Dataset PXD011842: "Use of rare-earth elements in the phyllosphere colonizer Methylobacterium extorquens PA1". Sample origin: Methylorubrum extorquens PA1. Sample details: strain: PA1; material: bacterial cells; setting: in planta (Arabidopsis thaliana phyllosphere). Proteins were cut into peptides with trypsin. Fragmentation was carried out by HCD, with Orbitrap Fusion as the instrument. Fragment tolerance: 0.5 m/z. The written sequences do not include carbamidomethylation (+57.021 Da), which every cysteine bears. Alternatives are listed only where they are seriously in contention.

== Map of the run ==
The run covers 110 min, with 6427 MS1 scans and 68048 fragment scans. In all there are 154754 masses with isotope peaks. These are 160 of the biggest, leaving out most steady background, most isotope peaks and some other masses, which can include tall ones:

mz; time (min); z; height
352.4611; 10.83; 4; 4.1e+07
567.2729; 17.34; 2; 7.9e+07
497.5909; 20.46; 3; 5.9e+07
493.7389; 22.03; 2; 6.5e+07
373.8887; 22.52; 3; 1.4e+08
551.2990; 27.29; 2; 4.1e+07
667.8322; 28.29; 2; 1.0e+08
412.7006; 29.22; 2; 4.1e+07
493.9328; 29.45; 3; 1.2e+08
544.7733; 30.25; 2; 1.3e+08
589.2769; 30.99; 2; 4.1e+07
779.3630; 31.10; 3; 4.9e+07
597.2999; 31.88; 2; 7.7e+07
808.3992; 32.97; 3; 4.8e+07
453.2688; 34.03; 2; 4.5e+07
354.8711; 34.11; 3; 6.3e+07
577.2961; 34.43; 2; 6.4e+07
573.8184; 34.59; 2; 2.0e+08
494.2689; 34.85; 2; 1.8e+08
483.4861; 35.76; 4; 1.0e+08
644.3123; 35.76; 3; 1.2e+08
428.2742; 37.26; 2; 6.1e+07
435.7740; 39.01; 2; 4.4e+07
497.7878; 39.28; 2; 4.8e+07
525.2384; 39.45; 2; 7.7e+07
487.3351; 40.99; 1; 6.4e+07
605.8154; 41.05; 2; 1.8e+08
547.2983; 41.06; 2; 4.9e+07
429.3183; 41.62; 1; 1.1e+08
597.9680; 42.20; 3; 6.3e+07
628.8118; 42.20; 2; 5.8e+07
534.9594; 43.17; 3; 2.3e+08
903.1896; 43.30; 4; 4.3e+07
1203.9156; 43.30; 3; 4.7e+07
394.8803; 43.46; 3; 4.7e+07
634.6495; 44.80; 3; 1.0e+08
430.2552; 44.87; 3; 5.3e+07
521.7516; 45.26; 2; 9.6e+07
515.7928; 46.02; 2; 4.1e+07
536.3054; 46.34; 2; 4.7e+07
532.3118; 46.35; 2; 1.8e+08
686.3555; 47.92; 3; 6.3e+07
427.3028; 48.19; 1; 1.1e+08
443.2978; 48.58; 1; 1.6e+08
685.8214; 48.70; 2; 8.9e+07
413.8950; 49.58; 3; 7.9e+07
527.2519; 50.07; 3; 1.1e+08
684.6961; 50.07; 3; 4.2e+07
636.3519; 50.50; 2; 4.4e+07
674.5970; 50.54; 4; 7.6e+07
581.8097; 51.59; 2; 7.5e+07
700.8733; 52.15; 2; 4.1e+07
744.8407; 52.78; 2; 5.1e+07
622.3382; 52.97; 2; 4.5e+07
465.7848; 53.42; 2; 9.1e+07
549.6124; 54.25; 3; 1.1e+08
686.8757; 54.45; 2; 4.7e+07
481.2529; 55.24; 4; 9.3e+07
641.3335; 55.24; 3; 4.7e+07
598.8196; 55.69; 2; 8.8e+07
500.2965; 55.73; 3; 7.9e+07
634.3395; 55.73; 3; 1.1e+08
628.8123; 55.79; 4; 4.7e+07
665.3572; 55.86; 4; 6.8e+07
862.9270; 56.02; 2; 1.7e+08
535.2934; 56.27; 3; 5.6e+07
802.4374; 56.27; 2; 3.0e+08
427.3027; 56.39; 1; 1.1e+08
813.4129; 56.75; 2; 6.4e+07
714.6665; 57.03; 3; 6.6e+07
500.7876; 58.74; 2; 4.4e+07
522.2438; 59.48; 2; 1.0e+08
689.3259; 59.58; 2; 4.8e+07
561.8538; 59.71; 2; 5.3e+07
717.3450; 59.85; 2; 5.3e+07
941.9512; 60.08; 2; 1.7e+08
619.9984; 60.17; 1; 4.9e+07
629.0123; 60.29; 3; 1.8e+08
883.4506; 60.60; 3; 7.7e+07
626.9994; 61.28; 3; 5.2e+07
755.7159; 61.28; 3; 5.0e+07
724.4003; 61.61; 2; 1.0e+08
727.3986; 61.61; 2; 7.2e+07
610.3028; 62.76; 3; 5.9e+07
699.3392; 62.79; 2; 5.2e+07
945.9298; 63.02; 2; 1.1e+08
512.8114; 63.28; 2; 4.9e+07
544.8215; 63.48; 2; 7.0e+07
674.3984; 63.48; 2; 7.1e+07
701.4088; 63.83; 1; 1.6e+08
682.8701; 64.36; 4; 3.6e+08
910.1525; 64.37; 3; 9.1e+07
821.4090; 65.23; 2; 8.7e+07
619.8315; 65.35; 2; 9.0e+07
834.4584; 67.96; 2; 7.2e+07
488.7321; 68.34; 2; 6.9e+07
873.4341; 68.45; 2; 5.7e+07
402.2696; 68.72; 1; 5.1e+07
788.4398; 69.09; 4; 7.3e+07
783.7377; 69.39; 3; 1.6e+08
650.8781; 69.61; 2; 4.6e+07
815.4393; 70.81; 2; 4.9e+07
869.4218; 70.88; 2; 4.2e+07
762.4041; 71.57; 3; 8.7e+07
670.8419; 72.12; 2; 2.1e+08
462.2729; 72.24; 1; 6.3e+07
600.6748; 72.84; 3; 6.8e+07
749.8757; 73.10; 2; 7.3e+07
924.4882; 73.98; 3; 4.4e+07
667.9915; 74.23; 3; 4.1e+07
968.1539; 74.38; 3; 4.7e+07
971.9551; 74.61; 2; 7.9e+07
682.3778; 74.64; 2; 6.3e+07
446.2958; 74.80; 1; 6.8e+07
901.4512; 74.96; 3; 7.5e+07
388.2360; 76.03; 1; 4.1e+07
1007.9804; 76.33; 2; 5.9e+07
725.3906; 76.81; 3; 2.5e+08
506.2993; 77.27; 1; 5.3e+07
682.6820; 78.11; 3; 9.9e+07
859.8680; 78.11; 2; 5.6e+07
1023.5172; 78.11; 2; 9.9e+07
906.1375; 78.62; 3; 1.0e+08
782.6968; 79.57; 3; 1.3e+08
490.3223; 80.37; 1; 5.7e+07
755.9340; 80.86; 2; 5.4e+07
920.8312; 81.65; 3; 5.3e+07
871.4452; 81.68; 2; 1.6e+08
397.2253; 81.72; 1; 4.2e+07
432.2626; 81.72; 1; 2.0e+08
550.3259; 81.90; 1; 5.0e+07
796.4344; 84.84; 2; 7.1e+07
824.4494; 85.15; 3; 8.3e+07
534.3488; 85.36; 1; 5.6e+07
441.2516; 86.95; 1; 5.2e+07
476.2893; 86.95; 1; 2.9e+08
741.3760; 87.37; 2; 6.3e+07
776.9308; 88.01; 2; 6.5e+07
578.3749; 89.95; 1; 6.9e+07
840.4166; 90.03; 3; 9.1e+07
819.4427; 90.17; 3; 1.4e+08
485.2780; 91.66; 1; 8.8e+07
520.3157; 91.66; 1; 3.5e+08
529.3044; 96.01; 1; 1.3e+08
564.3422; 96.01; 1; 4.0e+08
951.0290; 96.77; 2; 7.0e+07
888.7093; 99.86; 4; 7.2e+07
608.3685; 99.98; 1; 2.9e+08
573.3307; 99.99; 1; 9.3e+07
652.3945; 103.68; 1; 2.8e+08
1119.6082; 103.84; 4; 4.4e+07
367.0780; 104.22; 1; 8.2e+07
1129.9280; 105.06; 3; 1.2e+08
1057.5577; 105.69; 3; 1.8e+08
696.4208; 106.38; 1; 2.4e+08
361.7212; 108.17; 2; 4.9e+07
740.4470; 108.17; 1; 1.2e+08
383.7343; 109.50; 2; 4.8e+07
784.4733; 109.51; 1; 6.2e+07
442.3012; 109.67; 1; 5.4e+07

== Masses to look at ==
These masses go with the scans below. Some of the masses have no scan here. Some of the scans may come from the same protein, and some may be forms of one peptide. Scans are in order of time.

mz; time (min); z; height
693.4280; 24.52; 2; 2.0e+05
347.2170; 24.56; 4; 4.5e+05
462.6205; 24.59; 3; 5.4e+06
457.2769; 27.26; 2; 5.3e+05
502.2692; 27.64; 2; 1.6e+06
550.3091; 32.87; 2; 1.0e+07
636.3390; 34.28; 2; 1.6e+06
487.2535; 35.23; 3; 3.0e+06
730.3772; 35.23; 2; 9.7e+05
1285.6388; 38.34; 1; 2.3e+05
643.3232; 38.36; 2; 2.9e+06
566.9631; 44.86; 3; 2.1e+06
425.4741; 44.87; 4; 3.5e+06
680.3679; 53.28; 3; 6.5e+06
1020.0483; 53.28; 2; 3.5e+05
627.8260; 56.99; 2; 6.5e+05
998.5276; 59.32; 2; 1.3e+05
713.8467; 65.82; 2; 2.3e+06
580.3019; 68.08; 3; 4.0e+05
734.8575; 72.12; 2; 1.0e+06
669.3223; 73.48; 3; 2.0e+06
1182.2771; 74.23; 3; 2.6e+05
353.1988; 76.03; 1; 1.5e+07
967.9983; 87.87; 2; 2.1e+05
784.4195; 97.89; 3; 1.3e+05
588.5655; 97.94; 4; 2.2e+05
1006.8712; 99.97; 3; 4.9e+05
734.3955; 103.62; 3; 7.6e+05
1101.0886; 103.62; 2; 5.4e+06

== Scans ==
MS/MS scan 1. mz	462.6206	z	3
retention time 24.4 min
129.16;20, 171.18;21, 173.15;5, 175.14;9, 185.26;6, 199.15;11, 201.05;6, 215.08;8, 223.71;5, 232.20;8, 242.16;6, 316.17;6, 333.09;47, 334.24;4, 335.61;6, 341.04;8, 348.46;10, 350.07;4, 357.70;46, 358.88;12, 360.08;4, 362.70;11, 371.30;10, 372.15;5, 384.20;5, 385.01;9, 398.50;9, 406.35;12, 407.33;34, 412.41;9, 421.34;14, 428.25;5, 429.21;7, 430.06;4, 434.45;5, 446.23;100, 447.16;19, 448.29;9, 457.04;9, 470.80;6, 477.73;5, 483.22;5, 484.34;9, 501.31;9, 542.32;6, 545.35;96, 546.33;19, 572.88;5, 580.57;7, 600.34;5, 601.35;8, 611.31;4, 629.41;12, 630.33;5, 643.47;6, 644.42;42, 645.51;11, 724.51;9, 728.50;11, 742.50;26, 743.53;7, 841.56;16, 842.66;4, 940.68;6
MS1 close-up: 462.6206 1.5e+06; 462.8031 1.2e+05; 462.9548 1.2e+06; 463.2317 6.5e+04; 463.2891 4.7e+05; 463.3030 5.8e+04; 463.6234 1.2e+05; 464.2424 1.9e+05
Best candidate: IKKGDTVVVLTGR (confidence 98%)
Protein: Large ribosomal subunit protein uL24 (rplX, A9W4S9, Methylorubrum extorquens)
Peak labels:
175.14	y1+
215.08	y2-NH3+
223.71	y4++
232.20	y2+
242.16	b2+
316.17	y3-NH3+
333.09	y3+
362.70	b7-H2O++
412.41	b8-H2O++
421.34	b8++
428.25	y4-H2O+
446.23	y4+
447.16	y4+ isotope
470.80	b9++
542.32	b5+
545.35	y5+
546.33	y5+ isotope
572.88	y11++
643.47	b6+
644.42	y6+
645.51	y6+ isotope
742.50	b7+
841.56	b8+
842.66	b8+ isotope
940.68	b9+

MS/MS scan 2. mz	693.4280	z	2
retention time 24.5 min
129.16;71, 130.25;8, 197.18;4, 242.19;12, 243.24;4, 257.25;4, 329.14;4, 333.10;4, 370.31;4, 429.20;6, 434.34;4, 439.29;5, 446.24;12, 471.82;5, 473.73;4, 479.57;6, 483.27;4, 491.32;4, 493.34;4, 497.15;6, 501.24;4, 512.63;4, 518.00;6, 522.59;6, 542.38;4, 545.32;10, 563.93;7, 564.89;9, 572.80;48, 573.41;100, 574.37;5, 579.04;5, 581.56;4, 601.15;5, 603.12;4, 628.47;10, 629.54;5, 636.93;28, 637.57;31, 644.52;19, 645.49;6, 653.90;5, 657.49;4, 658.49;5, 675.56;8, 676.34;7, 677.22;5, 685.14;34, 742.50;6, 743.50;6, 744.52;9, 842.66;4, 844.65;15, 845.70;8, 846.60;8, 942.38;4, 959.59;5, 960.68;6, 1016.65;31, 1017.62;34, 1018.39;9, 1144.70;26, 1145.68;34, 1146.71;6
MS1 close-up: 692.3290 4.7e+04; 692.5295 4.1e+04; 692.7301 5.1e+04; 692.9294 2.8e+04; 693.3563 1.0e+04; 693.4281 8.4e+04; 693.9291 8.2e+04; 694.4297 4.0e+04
The same neutral mass as scan 1, at another charge and at about the same time. The peaks in common include that scan's b2+, b5+, b7+, y3+, y4+, y5+, y6+ and y11++.
Best candidate: IKKGDTVVVLTGR (confidence 99%)
Protein: Large ribosomal subunit protein uL24 (rplX, A9W4S9, Methylorubrum extorquens)
Peak labels:
242.19	b2+
333.10	y3+
370.31	b3+
429.20	y4-NH3+
446.24	y4+
542.38	b5+
545.32	y5+
572.80	y11++
636.93	y12++
644.52	y6+
645.49	y6+ isotope
742.50	b7+
743.50	y7+
844.65	y8+
845.70	y8+ isotope
959.59	y9+
1016.65	y10+
1144.70	y11+

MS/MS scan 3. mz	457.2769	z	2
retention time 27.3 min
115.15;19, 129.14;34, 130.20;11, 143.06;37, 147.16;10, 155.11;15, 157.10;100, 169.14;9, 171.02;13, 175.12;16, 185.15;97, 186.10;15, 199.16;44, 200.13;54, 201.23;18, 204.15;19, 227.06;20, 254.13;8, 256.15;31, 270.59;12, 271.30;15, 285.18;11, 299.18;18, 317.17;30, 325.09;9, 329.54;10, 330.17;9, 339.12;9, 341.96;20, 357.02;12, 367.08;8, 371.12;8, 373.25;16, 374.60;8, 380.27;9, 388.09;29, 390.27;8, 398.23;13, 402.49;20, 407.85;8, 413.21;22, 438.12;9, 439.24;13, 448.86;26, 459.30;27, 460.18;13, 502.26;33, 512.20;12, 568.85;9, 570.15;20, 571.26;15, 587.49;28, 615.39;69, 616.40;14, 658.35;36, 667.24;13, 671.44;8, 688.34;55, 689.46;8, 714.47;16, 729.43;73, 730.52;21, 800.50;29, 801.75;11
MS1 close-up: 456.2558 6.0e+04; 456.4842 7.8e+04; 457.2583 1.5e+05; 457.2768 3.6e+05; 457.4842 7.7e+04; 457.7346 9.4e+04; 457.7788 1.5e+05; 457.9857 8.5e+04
Best candidate: LAAAQAALGK (confidence 99%)
Protein: Pyruvate, phosphate dikinase (ppdK, A0A1P8QT29, Methylorubrum extorquens)
Peak labels:
129.14	y1-H2O+
147.16	y1+
157.10	a2+
185.15	b2+
204.15	y2+
256.15	b3+
299.18	a4+ or y3-H2O+
317.17	y3+
371.12	y4-NH3+
459.30	y5+
587.49	y6+
658.35	y7+
729.43	y8+
730.52	y8+ isotope
800.50	y9+

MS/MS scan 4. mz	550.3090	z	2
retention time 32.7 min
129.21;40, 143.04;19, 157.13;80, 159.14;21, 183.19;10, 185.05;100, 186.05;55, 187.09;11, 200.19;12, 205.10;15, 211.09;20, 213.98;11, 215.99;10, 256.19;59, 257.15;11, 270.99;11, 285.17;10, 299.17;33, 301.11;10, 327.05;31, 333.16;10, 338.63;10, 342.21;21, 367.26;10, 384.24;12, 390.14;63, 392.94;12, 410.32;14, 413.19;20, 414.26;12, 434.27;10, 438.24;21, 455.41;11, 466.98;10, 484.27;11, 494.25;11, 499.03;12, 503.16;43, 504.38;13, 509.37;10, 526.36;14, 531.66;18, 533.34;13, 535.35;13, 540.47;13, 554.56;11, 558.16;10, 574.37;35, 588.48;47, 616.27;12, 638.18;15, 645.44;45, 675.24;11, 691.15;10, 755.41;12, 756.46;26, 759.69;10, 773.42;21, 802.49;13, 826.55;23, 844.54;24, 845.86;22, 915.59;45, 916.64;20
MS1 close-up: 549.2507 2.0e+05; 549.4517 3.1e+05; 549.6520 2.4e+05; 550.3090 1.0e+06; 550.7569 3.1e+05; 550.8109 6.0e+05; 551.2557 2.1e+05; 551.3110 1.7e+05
Compared with scan 3, the neutral mass is about 186.06 Da heavier. Recurring here: that scan's b2+ and b3+. Moved by the same mass: scan 3's y1+ to 333.16 (y3+ here), y2+ to 390.14 (y4+ here), y3+ to 503.16 (y5+ here), y5+ to 645.44 (y7+ here), y6+ to 773.42 (y8+ here).
Best candidate: LAAAQAALGKDA (confidence 99%)
Protein: Pyruvate, phosphate dikinase (ppdK, A0A1P8QT29, Methylorubrum extorquens)
Peak labels:
157.13	a2+
185.05	b2+
205.10	y2+
256.19	b3+
299.17	a4+
327.05	b4+
333.16	y3+
390.14	y4+
438.24	b5-NH3+
455.41	b5+
503.16	y5+
509.37	b6-NH3+
526.36	b6+
574.37	y6+
645.44	y7+
755.41	y8-H2O+
773.42	y8+
844.54	y9+
915.59	y10+
916.64	y10+ isotope

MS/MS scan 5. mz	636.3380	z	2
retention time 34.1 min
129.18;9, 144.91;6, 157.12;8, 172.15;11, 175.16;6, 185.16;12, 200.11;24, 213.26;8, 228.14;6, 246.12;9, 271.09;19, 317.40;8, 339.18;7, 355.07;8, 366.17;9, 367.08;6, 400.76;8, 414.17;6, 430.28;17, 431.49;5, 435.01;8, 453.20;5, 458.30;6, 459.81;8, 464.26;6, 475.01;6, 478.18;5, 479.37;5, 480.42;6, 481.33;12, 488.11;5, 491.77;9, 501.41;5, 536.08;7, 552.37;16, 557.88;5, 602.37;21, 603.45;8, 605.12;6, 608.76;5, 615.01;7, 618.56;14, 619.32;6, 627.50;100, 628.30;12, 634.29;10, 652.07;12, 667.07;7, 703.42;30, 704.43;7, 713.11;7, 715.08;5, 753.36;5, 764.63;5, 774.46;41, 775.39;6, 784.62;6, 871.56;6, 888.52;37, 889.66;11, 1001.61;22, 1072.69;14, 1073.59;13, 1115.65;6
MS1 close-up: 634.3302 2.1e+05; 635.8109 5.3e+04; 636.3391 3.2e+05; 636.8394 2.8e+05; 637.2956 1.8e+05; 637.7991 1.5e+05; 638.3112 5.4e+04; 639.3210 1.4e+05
Best candidate: QAALNATGDAIAR (confidence 99%)
Protein: Acetyl-coenzyme A carboxylase carboxyl transferase subunit alpha (accA, A0A1S1P006, Methylorubrum extorquens)
Peak labels:
157.12	y1-H2O+
172.15	a2+
175.16	y1+
200.11	b2+
228.14	y2-H2O+
246.12	y2+
271.09	b3+
366.17	b4-H2O+
430.28	y4+
480.42	b5-H2O+
481.33	b5-NH3+
501.41	y10++
552.37	b6-NH3+
602.37	y6+
603.45	y6+ isotope
627.50	p-H2O++
703.42	y7+
704.43	y7+ isotope
774.46	y8+
775.39	y8+ isotope
871.56	y9-NH3+
888.52	y9+
889.66	y9+ isotope
1001.61	y10+
1072.69	y11+

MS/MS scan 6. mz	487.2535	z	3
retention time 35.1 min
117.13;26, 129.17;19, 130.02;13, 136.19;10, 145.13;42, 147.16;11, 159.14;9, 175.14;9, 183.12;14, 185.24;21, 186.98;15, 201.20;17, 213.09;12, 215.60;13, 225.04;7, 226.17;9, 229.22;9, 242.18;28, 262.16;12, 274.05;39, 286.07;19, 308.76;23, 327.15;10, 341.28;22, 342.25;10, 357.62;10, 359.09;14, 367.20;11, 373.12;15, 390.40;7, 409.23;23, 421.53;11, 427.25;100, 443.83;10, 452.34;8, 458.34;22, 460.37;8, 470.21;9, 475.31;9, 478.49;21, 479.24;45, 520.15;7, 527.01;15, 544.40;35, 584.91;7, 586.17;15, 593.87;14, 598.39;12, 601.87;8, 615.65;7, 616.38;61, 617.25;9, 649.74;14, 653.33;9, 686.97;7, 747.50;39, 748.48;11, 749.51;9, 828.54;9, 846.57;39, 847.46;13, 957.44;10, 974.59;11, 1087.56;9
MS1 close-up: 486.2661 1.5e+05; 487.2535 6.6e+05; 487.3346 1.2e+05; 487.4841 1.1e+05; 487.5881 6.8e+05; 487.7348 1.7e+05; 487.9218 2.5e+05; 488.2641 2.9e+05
Best candidate: SGEVIQVMPKEDK (confidence 99%)
Protein: Large ribosomal subunit protein uL24 (rplX, A9W4S9, Methylorubrum extorquens)
Peak labels:
117.13	a2+
129.17	y1-H2O+
145.13	b2+
147.16	y1+
262.16	y2+
274.05	b3+
308.76	y5++
373.12	b4+
390.40	y10-H2O+++
452.34	y12-H2O+++
458.34	a5+ or y12+++
544.40	y9++
584.91	y10-H2O++
593.87	y10++
598.39	y5-H2O+
616.38	y5+
617.25	y5+ isotope
686.97	y12++
747.50	y6+
748.48	y6+ isotope
846.57	y7+
847.46	y7+ isotope
974.59	y8+
1087.56	y9+

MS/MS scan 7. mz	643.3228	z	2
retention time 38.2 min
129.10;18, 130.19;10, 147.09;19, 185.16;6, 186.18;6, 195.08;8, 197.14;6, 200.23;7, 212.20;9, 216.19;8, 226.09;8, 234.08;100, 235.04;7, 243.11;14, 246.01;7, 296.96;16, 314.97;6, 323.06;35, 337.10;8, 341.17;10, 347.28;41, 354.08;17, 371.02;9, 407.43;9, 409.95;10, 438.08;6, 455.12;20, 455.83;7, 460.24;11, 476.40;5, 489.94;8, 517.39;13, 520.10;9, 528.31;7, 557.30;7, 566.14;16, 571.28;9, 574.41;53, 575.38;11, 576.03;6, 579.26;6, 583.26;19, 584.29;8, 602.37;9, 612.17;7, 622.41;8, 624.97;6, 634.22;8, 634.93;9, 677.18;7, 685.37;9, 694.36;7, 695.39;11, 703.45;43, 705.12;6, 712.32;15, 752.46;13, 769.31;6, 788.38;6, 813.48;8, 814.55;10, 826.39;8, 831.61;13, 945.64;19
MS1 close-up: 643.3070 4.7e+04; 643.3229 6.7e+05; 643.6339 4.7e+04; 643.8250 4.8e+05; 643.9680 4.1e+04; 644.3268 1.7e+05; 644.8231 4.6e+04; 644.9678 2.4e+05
Best candidate: [Gln->pyro-Glu]-QTQNQEGGIISK (confidence 99%)
Protein: Large ribosomal subunit protein uL24 (rplX, A9W4S9, Methylorubrum extorquens)
Peak labels:
129.10	y1-H2O+
147.09	y1+
185.16	a2+
195.08	b2-H2O+
216.19	y2-H2O+
234.08	y2+
323.06	b3-H2O+
341.17	b3+
347.28	y3+
438.08	b4-NH3+
455.12	b4+
460.24	y4+
517.39	y5+
528.31	y10-H2O++
557.30	y6-NH3+
574.41	y6+
575.38	y6+ isotope
583.26	b5+
584.29	b5+ isotope
634.22	p-H2O++
685.37	y7-H2O+
694.36	b6-H2O+
703.45	y7+
712.32	b6+
769.31	b7+
813.48	y8-H2O+
826.39	b8+
831.61	y8+
945.64	y9+

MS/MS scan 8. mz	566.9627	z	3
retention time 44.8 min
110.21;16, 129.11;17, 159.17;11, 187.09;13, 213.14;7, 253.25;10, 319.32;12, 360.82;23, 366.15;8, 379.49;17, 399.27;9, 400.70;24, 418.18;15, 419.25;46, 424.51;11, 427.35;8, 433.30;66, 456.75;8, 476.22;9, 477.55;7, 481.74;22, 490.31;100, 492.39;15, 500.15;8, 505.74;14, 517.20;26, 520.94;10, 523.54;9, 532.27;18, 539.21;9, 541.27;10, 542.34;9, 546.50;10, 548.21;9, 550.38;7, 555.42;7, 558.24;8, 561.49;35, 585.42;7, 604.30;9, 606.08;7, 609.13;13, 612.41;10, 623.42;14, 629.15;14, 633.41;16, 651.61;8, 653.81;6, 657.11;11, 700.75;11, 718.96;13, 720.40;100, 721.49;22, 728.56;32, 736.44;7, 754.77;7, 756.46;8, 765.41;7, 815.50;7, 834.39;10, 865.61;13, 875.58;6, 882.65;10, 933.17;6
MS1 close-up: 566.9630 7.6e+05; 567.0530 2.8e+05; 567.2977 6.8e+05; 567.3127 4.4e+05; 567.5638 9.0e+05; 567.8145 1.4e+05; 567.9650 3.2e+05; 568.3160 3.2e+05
Best candidate: IRELSEHNPMLGFR (confidence 99%)
Protein: Pyruvate, phosphate dikinase (ppdK, A0A1P8QT29, Methylorubrum extorquens)
Peak labels:
110.21	H immonium
253.25	b2-NH3+
360.82	y6++
379.49	y3+
399.27	b3+
418.18	y7++
424.51	b7-H2O++
433.30	b7++
490.31	b8++
492.39	y4+
539.21	b9++
585.42	y10-H2O++
604.30	b10++
623.42	y5+
720.40	y6+
721.49	y6+ isotope
728.56	b6+
834.39	y7+
865.61	b7+

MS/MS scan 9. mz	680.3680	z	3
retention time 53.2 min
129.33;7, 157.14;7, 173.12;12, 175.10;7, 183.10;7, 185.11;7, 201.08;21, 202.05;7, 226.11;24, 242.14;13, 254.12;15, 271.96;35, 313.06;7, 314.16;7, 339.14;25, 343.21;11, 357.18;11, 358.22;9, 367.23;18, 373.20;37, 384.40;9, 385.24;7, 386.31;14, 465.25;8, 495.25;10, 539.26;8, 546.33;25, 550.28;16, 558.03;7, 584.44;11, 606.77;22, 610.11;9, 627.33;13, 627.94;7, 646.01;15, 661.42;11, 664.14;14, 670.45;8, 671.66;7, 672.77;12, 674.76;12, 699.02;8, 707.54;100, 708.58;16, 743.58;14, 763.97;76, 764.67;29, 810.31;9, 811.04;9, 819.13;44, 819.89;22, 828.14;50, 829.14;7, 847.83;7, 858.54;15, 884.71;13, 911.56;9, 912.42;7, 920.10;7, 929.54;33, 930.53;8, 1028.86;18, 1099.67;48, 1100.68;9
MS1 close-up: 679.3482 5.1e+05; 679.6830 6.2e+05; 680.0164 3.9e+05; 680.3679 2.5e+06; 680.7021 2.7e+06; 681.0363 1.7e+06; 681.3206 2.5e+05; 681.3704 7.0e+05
Best candidate: EAAIQLSNIAVADANGKPTR (confidence 99%)
Protein: Large ribosomal subunit protein uL24 (rplX, A9W4S9, Methylorubrum extorquens)
Peak labels:
157.14	y1-H2O+
173.12	a2+
175.10	y1+
183.10	b2-H2O+
201.08	b2+
254.12	b3-H2O+
271.96	b3+
357.18	a4+ or b7++
367.23	b4-H2O+ or y11+++
373.20	y3+
465.25	y9++
495.25	b5-H2O+
550.28	y11++
606.77	y12++
664.14	y13++
674.76	p-H2O+++
707.54	y14++
743.58	y7+
763.97	y15++
819.13	y16-H2O++
828.14	y16++
858.54	y8+
884.71	y17++
920.10	y18++
929.54	y9+
930.53	y9+ isotope
1099.67	y11+
1100.68	y11+ isotope

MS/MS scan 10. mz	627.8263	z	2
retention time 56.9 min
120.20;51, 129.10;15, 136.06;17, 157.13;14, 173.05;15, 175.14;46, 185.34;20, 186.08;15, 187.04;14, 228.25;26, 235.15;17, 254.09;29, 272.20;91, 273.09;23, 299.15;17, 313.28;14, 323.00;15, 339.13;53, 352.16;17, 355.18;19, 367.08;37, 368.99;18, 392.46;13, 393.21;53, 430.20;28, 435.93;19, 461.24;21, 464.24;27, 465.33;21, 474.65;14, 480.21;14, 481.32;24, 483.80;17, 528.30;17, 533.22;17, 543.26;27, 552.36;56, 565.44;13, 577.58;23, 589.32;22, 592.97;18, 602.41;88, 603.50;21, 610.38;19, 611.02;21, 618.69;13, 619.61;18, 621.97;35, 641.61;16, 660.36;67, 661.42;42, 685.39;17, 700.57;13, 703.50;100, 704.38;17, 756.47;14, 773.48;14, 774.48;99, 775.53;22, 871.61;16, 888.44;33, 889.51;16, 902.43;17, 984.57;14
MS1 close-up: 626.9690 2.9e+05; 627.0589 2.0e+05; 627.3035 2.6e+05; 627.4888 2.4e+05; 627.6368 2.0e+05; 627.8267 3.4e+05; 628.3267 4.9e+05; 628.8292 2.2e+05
Against scan 5, the neutral mass is about 17.02 Da lighter. The peaks in common include scan 5's y1+, y4+, y6+, y7+, y8+ and y9+. Shifted by that mass: scan 5's b3+ to 254.09.
Best candidate: [Gln->pyro-Glu]-QAALNATGDAIAR (confidence 99%)
Protein: Acetyl-coenzyme A carboxylase carboxyl transferase subunit alpha (accA, A0A1S1P006, Methylorubrum extorquens)
Peak labels:
157.13	y1-H2O+
175.14	y1+
228.25	y2-H2O+
254.09	b3+
430.20	y4+
464.24	b5-NH3+
481.32	b5+
552.36	b6+
602.41	y6+
603.50	y6+ isotope
685.39	y7-H2O+
703.50	y7+
704.38	y7+ isotope
756.47	y8-H2O+
774.48	y8+
775.53	y8+ isotope
888.44	y9+
889.51	y9+ isotope
984.57	y10-NH3+

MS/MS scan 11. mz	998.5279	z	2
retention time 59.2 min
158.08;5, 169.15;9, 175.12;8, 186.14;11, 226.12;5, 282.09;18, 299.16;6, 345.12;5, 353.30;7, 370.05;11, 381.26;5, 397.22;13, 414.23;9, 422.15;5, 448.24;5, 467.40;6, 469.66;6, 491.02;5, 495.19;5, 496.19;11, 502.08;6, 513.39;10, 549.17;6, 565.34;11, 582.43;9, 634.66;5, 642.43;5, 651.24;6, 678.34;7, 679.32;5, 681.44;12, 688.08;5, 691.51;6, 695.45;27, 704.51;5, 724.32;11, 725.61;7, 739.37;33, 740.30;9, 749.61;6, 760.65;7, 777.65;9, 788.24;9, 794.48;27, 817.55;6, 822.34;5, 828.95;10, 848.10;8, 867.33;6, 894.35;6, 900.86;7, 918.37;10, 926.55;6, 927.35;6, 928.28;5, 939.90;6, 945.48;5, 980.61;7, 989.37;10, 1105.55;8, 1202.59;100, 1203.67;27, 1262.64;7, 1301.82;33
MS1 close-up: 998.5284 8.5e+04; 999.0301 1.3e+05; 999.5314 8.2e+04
Best candidate: NAIDPAIVPGGSSSGSAVAVAR (confidence 99%)
Protein: Allophanate hydrolase (Mchl_4015, B7KYR4, Methylorubrum extorquens)
Peak labels:
169.15	b2-NH3+
175.12	y1+
186.14	b2+
282.09	b3-NH3+
299.16	b3+
397.22	b4-NH3+
414.23	b4+
496.19	y11++
565.34	b6-NH3+
582.43	b6+
678.34	b7-NH3+
695.45	b7+
794.48	b8+
817.55	y9+
989.37	p-H2O++
1105.55	y13+
1202.59	y14+
1203.67	y14+ isotope
1301.82	y15+

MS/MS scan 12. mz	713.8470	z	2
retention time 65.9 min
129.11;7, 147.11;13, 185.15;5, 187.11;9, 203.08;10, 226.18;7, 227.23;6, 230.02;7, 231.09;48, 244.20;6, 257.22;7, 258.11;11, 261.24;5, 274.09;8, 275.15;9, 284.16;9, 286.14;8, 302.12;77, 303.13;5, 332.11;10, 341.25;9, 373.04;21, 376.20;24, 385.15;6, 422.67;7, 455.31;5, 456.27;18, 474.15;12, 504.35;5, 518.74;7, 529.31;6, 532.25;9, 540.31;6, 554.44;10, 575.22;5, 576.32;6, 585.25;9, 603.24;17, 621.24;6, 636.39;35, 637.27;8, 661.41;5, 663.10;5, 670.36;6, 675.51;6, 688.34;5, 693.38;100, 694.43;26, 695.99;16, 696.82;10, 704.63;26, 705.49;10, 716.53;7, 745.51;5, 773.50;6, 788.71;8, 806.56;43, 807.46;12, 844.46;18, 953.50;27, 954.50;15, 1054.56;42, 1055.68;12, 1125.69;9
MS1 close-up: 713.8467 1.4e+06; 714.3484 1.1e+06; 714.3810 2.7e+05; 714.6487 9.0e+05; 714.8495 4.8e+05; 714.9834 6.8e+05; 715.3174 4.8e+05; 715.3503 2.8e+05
Best candidate: DDAATFLGPYTQK (confidence 99%)
Protein: Pyruvate, phosphate dikinase (ppdK, A0A1P8QT29, Methylorubrum extorquens)
Peak labels:
129.11	y1-H2O+
147.11	y1+
203.08	a2+
231.09	b2+
257.22	y2-H2O+
258.11	y2-NH3+
274.09	a3+
275.15	y2+
284.16	b3-H2O+
302.12	b3+
373.04	b4+
376.20	y3+
456.27	b5-H2O+
474.15	b5+
518.74	y9-H2O++
554.44	y10-H2O++
603.24	b6-H2O+
621.24	b6+
636.39	y5+
637.27	y5+ isotope
693.38	y6+
694.43	y6+ isotope
806.56	y7+
807.46	y7+ isotope
953.50	y8+
954.50	y8+ isotope
1054.56	y9+
1055.68	y9+ isotope
1125.69	y10+

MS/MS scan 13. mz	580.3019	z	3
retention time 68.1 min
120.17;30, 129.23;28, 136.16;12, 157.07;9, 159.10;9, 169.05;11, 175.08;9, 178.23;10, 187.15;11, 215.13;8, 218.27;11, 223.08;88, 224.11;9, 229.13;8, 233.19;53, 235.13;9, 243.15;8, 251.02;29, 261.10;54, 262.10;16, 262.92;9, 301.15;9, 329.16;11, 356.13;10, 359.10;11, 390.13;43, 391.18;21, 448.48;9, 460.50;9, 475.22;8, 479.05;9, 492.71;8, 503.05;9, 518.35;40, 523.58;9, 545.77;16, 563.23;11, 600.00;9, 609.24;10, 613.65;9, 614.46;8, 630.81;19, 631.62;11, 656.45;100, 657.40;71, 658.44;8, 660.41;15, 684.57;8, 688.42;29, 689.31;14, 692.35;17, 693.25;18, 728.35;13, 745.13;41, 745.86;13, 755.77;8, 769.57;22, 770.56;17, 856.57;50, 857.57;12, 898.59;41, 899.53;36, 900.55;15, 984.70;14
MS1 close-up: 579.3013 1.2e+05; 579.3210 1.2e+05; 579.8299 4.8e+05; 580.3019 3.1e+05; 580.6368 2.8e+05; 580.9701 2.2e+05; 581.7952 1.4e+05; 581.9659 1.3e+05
Best candidate: SYLDFEKPVAELEAK (confidence 99%)
Protein: Acetyl-coenzyme A carboxylase carboxyl transferase subunit alpha (accA, A0A1S1P006, Methylorubrum extorquens)
Peak labels:
120.17	F immonium
129.23	y1-H2O+
136.16	Y immonium
218.27	y2+
223.08	a2+
233.19	b2-H2O+
251.02	b2+
329.16	y9+++ or y3-H2O+
460.50	y4+
492.71	y9++
630.81	y11++
660.41	y6+
745.13	y13++
856.57	y8+
857.57	y8+ isotope
984.70	y9+

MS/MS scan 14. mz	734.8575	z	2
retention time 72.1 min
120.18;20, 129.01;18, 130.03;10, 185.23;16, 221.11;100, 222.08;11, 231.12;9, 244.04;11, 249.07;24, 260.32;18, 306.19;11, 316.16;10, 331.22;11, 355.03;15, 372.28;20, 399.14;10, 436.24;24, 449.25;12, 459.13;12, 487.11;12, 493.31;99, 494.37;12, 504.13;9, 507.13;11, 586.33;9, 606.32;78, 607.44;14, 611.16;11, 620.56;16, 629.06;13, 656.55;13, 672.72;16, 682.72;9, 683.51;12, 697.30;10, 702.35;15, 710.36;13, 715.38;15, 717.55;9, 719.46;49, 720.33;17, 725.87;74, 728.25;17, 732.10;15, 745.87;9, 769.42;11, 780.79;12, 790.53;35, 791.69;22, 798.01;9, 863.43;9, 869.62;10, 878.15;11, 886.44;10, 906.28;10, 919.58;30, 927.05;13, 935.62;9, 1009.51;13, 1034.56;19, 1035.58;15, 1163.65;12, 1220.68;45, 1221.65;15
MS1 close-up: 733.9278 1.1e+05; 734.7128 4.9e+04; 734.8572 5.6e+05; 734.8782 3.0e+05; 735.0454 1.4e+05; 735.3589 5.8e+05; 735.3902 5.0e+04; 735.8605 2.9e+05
Best candidate: TFGEDEAIIGGFGR (confidence 99%)
Protein: Acetyl-coenzyme A carboxylase carboxyl transferase subunit alpha (accA, A0A1S1P006, Methylorubrum extorquens)
Peak labels:
120.18	F immonium
221.11	a2+
231.12	b2-H2O+
249.07	b2+
306.19	b3+
436.24	y4+
493.31	y5+
494.37	y5+ isotope
606.32	y6+
607.44	y6+ isotope
719.46	y7+
720.33	y7+ isotope
725.87	p-H2O++
790.53	y8+
791.69	y8+ isotope
863.43	b8+
919.58	y9+
1034.56	y10+
1035.58	y10+ isotope
1163.65	y11+
1220.68	y12+
1221.65	y12+ isotope

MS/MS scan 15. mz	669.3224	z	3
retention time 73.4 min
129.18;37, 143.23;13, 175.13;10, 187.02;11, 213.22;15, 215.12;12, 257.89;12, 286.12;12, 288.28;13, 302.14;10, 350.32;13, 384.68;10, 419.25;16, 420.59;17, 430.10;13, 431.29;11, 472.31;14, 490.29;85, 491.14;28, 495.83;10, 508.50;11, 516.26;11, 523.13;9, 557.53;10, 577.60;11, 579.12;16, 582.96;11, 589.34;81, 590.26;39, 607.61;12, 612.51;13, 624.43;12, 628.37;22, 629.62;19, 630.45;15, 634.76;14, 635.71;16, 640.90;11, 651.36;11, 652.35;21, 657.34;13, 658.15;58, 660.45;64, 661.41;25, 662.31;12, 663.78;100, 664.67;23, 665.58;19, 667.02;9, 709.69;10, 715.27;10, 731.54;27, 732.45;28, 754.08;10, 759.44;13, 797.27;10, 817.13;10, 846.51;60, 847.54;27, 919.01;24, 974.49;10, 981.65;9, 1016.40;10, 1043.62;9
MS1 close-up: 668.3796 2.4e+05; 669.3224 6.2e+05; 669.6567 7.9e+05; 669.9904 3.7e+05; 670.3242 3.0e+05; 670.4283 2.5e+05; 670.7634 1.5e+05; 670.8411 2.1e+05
Best candidate: KMPDLNCDSVDAAVAMIR (confidence 99%)
Protein: Large ribosomal subunit protein uL11 (rplK, A9W8M0, Methylorubrum extorquens)
Peak labels:
175.13	y1+
288.28	y2+
350.32	b6++
419.25	y3+
472.31	b4+ or y4-H2O+
490.29	y4+
491.14	y4+ isotope
589.34	y5+
590.26	y5+ isotope
660.45	y6+
661.41	y6+ isotope
731.54	y7+
846.51	y8+
847.54	y8+ isotope
974.49	b8+

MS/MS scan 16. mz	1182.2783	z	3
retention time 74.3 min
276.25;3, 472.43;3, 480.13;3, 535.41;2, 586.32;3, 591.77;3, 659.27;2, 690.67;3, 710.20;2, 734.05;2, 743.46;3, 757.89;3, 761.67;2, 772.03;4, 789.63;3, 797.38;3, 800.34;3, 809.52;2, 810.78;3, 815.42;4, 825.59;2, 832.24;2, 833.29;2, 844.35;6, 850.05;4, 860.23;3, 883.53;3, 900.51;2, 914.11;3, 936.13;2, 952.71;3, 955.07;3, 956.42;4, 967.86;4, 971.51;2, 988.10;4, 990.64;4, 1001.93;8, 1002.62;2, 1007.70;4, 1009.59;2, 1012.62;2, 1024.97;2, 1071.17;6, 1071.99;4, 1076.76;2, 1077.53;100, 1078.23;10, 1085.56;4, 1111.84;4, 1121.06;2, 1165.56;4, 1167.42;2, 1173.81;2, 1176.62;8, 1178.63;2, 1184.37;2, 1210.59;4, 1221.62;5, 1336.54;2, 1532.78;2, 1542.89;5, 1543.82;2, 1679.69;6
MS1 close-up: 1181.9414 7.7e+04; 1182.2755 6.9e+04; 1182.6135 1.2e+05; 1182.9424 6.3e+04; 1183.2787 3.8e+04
Best candidate: no reliable match

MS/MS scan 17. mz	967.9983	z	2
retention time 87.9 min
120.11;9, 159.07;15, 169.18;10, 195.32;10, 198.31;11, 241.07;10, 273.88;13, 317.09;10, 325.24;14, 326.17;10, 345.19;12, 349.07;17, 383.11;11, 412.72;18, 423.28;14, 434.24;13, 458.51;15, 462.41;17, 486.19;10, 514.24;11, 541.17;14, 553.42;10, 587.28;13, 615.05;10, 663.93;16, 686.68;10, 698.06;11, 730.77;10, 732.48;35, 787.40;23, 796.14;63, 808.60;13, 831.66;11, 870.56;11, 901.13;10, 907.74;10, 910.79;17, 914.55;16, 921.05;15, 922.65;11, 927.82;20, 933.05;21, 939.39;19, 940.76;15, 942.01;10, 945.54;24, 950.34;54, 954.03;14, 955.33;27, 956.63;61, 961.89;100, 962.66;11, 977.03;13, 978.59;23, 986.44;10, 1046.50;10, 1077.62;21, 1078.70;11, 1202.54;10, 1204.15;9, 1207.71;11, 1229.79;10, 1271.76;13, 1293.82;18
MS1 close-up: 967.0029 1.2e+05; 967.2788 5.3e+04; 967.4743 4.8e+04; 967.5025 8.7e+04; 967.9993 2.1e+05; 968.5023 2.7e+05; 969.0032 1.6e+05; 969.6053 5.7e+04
Best candidate: DTGAPVTSEVM[Oxidation]VPLVFTR (confidence 99%)
Protein: Pyruvate, phosphate dikinase (ppdK, A0A1P8QT29, Methylorubrum extorquens)
Peak labels:
120.11	F immonium
317.09	a4+
345.19	b4+
423.28	y3+
541.17	b6+
698.06	y12++
732.48	y6+
796.14	y14++
831.66	y7+ or y15++
910.79	y17++
939.39	b10-H2O+
978.59	y8+
1077.62	y9+
1078.70	y9+ isotope
1293.82	y11+

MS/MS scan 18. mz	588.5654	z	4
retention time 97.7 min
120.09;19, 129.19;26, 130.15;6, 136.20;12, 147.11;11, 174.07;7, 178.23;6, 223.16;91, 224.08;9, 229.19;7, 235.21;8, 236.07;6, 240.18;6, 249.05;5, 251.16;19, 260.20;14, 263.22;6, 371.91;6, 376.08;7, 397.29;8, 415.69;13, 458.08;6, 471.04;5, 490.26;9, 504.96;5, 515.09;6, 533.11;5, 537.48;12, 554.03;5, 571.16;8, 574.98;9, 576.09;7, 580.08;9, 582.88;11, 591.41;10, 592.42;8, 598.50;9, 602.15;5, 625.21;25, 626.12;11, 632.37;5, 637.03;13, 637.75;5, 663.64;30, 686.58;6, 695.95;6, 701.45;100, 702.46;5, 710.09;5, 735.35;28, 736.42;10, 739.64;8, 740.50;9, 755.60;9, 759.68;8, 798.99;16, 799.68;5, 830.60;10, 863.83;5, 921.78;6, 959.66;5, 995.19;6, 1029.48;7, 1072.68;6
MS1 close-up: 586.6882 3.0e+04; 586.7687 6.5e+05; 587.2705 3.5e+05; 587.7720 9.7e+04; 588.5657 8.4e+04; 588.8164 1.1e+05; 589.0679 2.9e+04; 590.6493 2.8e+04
Compared with scan 13, this peptide measures about 612.35 Da heavier. The peaks in common include scan 13's b2+. Shifted by that mass, divided by the ion's charge: that scan's y2+ to 830.60 (y7+ here), y4+ to 1072.68 (y9+ here), y9++ to 798.99 (y14++ here).
Best candidate: SYLDFEKPVAELEAKLEELK (confidence 99%)
Protein: Acetyl-coenzyme A carboxylase carboxyl transferase subunit alpha (accA, A0A1S1P006, Methylorubrum extorquens)
Peak labels:
120.09	F immonium
129.19	y1-H2O+
136.20	Y immonium
147.11	y1+
223.16	a2+
251.16	b2+
260.20	y2+
415.69	y7++
625.21	y16+++
637.03	y11++
663.64	y17+++
686.58	y12++
701.45	y18+++
735.35	y13++
755.60	y19+++ or b6+
759.68	y6+
798.99	y14++
830.60	y7+
959.66	y8+
1072.68	y9+

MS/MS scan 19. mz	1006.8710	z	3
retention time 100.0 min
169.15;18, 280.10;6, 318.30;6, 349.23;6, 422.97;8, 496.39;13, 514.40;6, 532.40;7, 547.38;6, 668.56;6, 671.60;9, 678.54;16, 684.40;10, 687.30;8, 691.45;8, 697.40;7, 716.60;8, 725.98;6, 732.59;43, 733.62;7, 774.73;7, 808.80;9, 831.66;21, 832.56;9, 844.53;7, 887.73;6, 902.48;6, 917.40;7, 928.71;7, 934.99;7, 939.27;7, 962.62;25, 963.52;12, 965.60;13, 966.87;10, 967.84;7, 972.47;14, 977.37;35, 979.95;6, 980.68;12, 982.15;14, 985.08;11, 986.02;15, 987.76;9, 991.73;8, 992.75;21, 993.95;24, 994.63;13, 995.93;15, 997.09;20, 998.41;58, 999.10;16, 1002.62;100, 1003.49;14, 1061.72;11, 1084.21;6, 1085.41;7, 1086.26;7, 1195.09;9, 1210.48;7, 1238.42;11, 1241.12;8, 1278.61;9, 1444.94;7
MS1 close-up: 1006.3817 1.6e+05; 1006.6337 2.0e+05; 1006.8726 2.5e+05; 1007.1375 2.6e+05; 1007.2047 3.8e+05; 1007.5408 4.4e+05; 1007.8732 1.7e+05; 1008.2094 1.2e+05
Best candidate: AIFEAAVQAAKDTGAPVTSEVMVPLVFTR (confidence 90%)
Protein: Pyruvate, phosphate dikinase (ppdK, A0A1P8QT29, Methylorubrum extorquens)
Peak labels:
318.30	y5++
514.40	b5-H2O+
532.40	b5+
678.54	b14-H2O++
684.40	b7-H2O+
687.30	b14++
732.59	y6+
733.62	y6+ isotope
831.66	y7+
832.56	y7+ isotope
902.48	y17++
962.62	y8+
963.52	y8+ isotope
972.47	b10+
977.37	y28-H2O+++
979.95	b20++
1061.72	y9+
1444.94	b15+

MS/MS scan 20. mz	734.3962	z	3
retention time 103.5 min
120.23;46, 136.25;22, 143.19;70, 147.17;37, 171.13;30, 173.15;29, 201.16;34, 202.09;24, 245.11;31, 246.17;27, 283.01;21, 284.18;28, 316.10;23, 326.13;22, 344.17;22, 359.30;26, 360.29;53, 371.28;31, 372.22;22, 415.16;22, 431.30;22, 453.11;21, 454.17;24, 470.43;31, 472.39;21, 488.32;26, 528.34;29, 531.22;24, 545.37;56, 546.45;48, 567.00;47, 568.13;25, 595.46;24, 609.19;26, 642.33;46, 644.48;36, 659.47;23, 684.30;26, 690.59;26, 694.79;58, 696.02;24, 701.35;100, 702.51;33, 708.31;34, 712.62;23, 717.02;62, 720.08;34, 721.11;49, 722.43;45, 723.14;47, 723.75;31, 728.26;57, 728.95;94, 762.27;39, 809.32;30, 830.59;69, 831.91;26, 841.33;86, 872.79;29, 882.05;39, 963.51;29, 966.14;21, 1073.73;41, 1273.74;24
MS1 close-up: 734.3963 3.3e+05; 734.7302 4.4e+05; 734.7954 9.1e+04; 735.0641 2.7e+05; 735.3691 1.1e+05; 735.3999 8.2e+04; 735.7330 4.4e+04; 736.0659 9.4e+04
Best candidate: GILSVDPFVSIDQEGVGELVK (confidence 99%)
Protein: Pyruvate, phosphate dikinase (ppdK, A0A1P8QT29, Methylorubrum extorquens)
Peak labels:
120.23	F immonium
143.19	a2+
147.17	y1+
171.13	b2+
284.18	b3+
359.30	y3+
371.28	b4+
470.43	b5+
488.32	y4+
528.34	y5-NH3+ or y10-H2O++
545.37	y5+
644.48	y6+
701.35	y7+
702.51	y7+ isotope
809.32	y15++
830.59	y8+
1073.73	y10+
1273.74	y12+

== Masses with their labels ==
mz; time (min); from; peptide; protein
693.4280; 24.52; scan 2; IKKGDTVVVLTGR; rplX
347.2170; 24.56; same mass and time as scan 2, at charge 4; IKKGDTVVVLTGR; rplX
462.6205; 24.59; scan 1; IKKGDTVVVLTGR; rplX
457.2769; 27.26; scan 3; LAAAQAALGK; ppdK
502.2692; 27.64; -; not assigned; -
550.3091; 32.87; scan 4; LAAAQAALGKDA; ppdK
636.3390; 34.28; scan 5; QAALNATGDAIAR; accA
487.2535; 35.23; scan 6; SGEVIQVMPKEDK; rplX
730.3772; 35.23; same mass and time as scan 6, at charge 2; SGEVIQVMPKEDK; rplX
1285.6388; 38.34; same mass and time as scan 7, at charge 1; [Gln->pyro-Glu]-QTQNQEGGIISK; rplX
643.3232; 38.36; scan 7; [Gln->pyro-Glu]-QTQNQEGGIISK; rplX
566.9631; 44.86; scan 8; IRELSEHNPMLGFR; ppdK
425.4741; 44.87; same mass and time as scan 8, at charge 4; IRELSEHNPMLGFR; ppdK
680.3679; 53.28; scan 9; EAAIQLSNIAVADANGKPTR; rplX
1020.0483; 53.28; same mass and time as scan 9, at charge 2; EAAIQLSNIAVADANGKPTR; rplX
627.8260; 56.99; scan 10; [Gln->pyro-Glu]-QAALNATGDAIAR; accA
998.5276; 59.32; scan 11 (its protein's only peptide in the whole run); NAIDPAIVPGGSSSGSAVAVAR; Allophanate hydrolase (B7KYR4) (rests on one peptide)
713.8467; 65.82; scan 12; DDAATFLGPYTQK; ppdK
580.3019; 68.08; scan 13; SYLDFEKPVAELEAK; accA
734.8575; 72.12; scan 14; TFGEDEAIIGGFGR; accA
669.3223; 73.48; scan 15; KMPDLNCDSVDAAVAMIR; rplK
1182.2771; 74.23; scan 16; not assigned; -
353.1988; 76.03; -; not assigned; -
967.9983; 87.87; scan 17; DTGAPVTSEVM[Oxidation]VPLVFTR; ppdK
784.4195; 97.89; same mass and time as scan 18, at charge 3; SYLDFEKPVAELEAKLEELK; accA
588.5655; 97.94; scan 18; SYLDFEKPVAELEAKLEELK; accA
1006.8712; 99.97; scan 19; AIFEAAVQAAKDTGAPVTSEVMVPLVFTR; ppdK
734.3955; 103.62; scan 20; GILSVDPFVSIDQEGVGELVK; ppdK
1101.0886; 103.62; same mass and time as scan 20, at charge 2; GILSVDPFVSIDQEGVGELVK; ppdK

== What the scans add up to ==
- Scans 1, 2, 6, 7 and 9: 4 peptides of Large ribosomal subunit protein uL24 (rplX, A9W4S9, Methylorubrum extorquens). These scans cover residues 5-17, 22-34 and 49-80 of its 104 residues.
- Scans 3, 4, 8, 12, 17, 19 and 20: 7 peptides of Pyruvate, phosphate dikinase (ppdK, A0A1P8QT29, Methylorubrum extorquens). These scans cover residues 665-678, 696-724, 793-826 and 877-888 of its 888 residues.
- Scans 5, 10, 13, 14 and 18: 4 peptides of Acetyl-coenzyme A carboxylase carboxyl transferase subunit alpha (accA, A0A1S1P006, Methylorubrum extorquens). These scans cover residues 6-25, 94-107 and 280-292 of its 320 residues.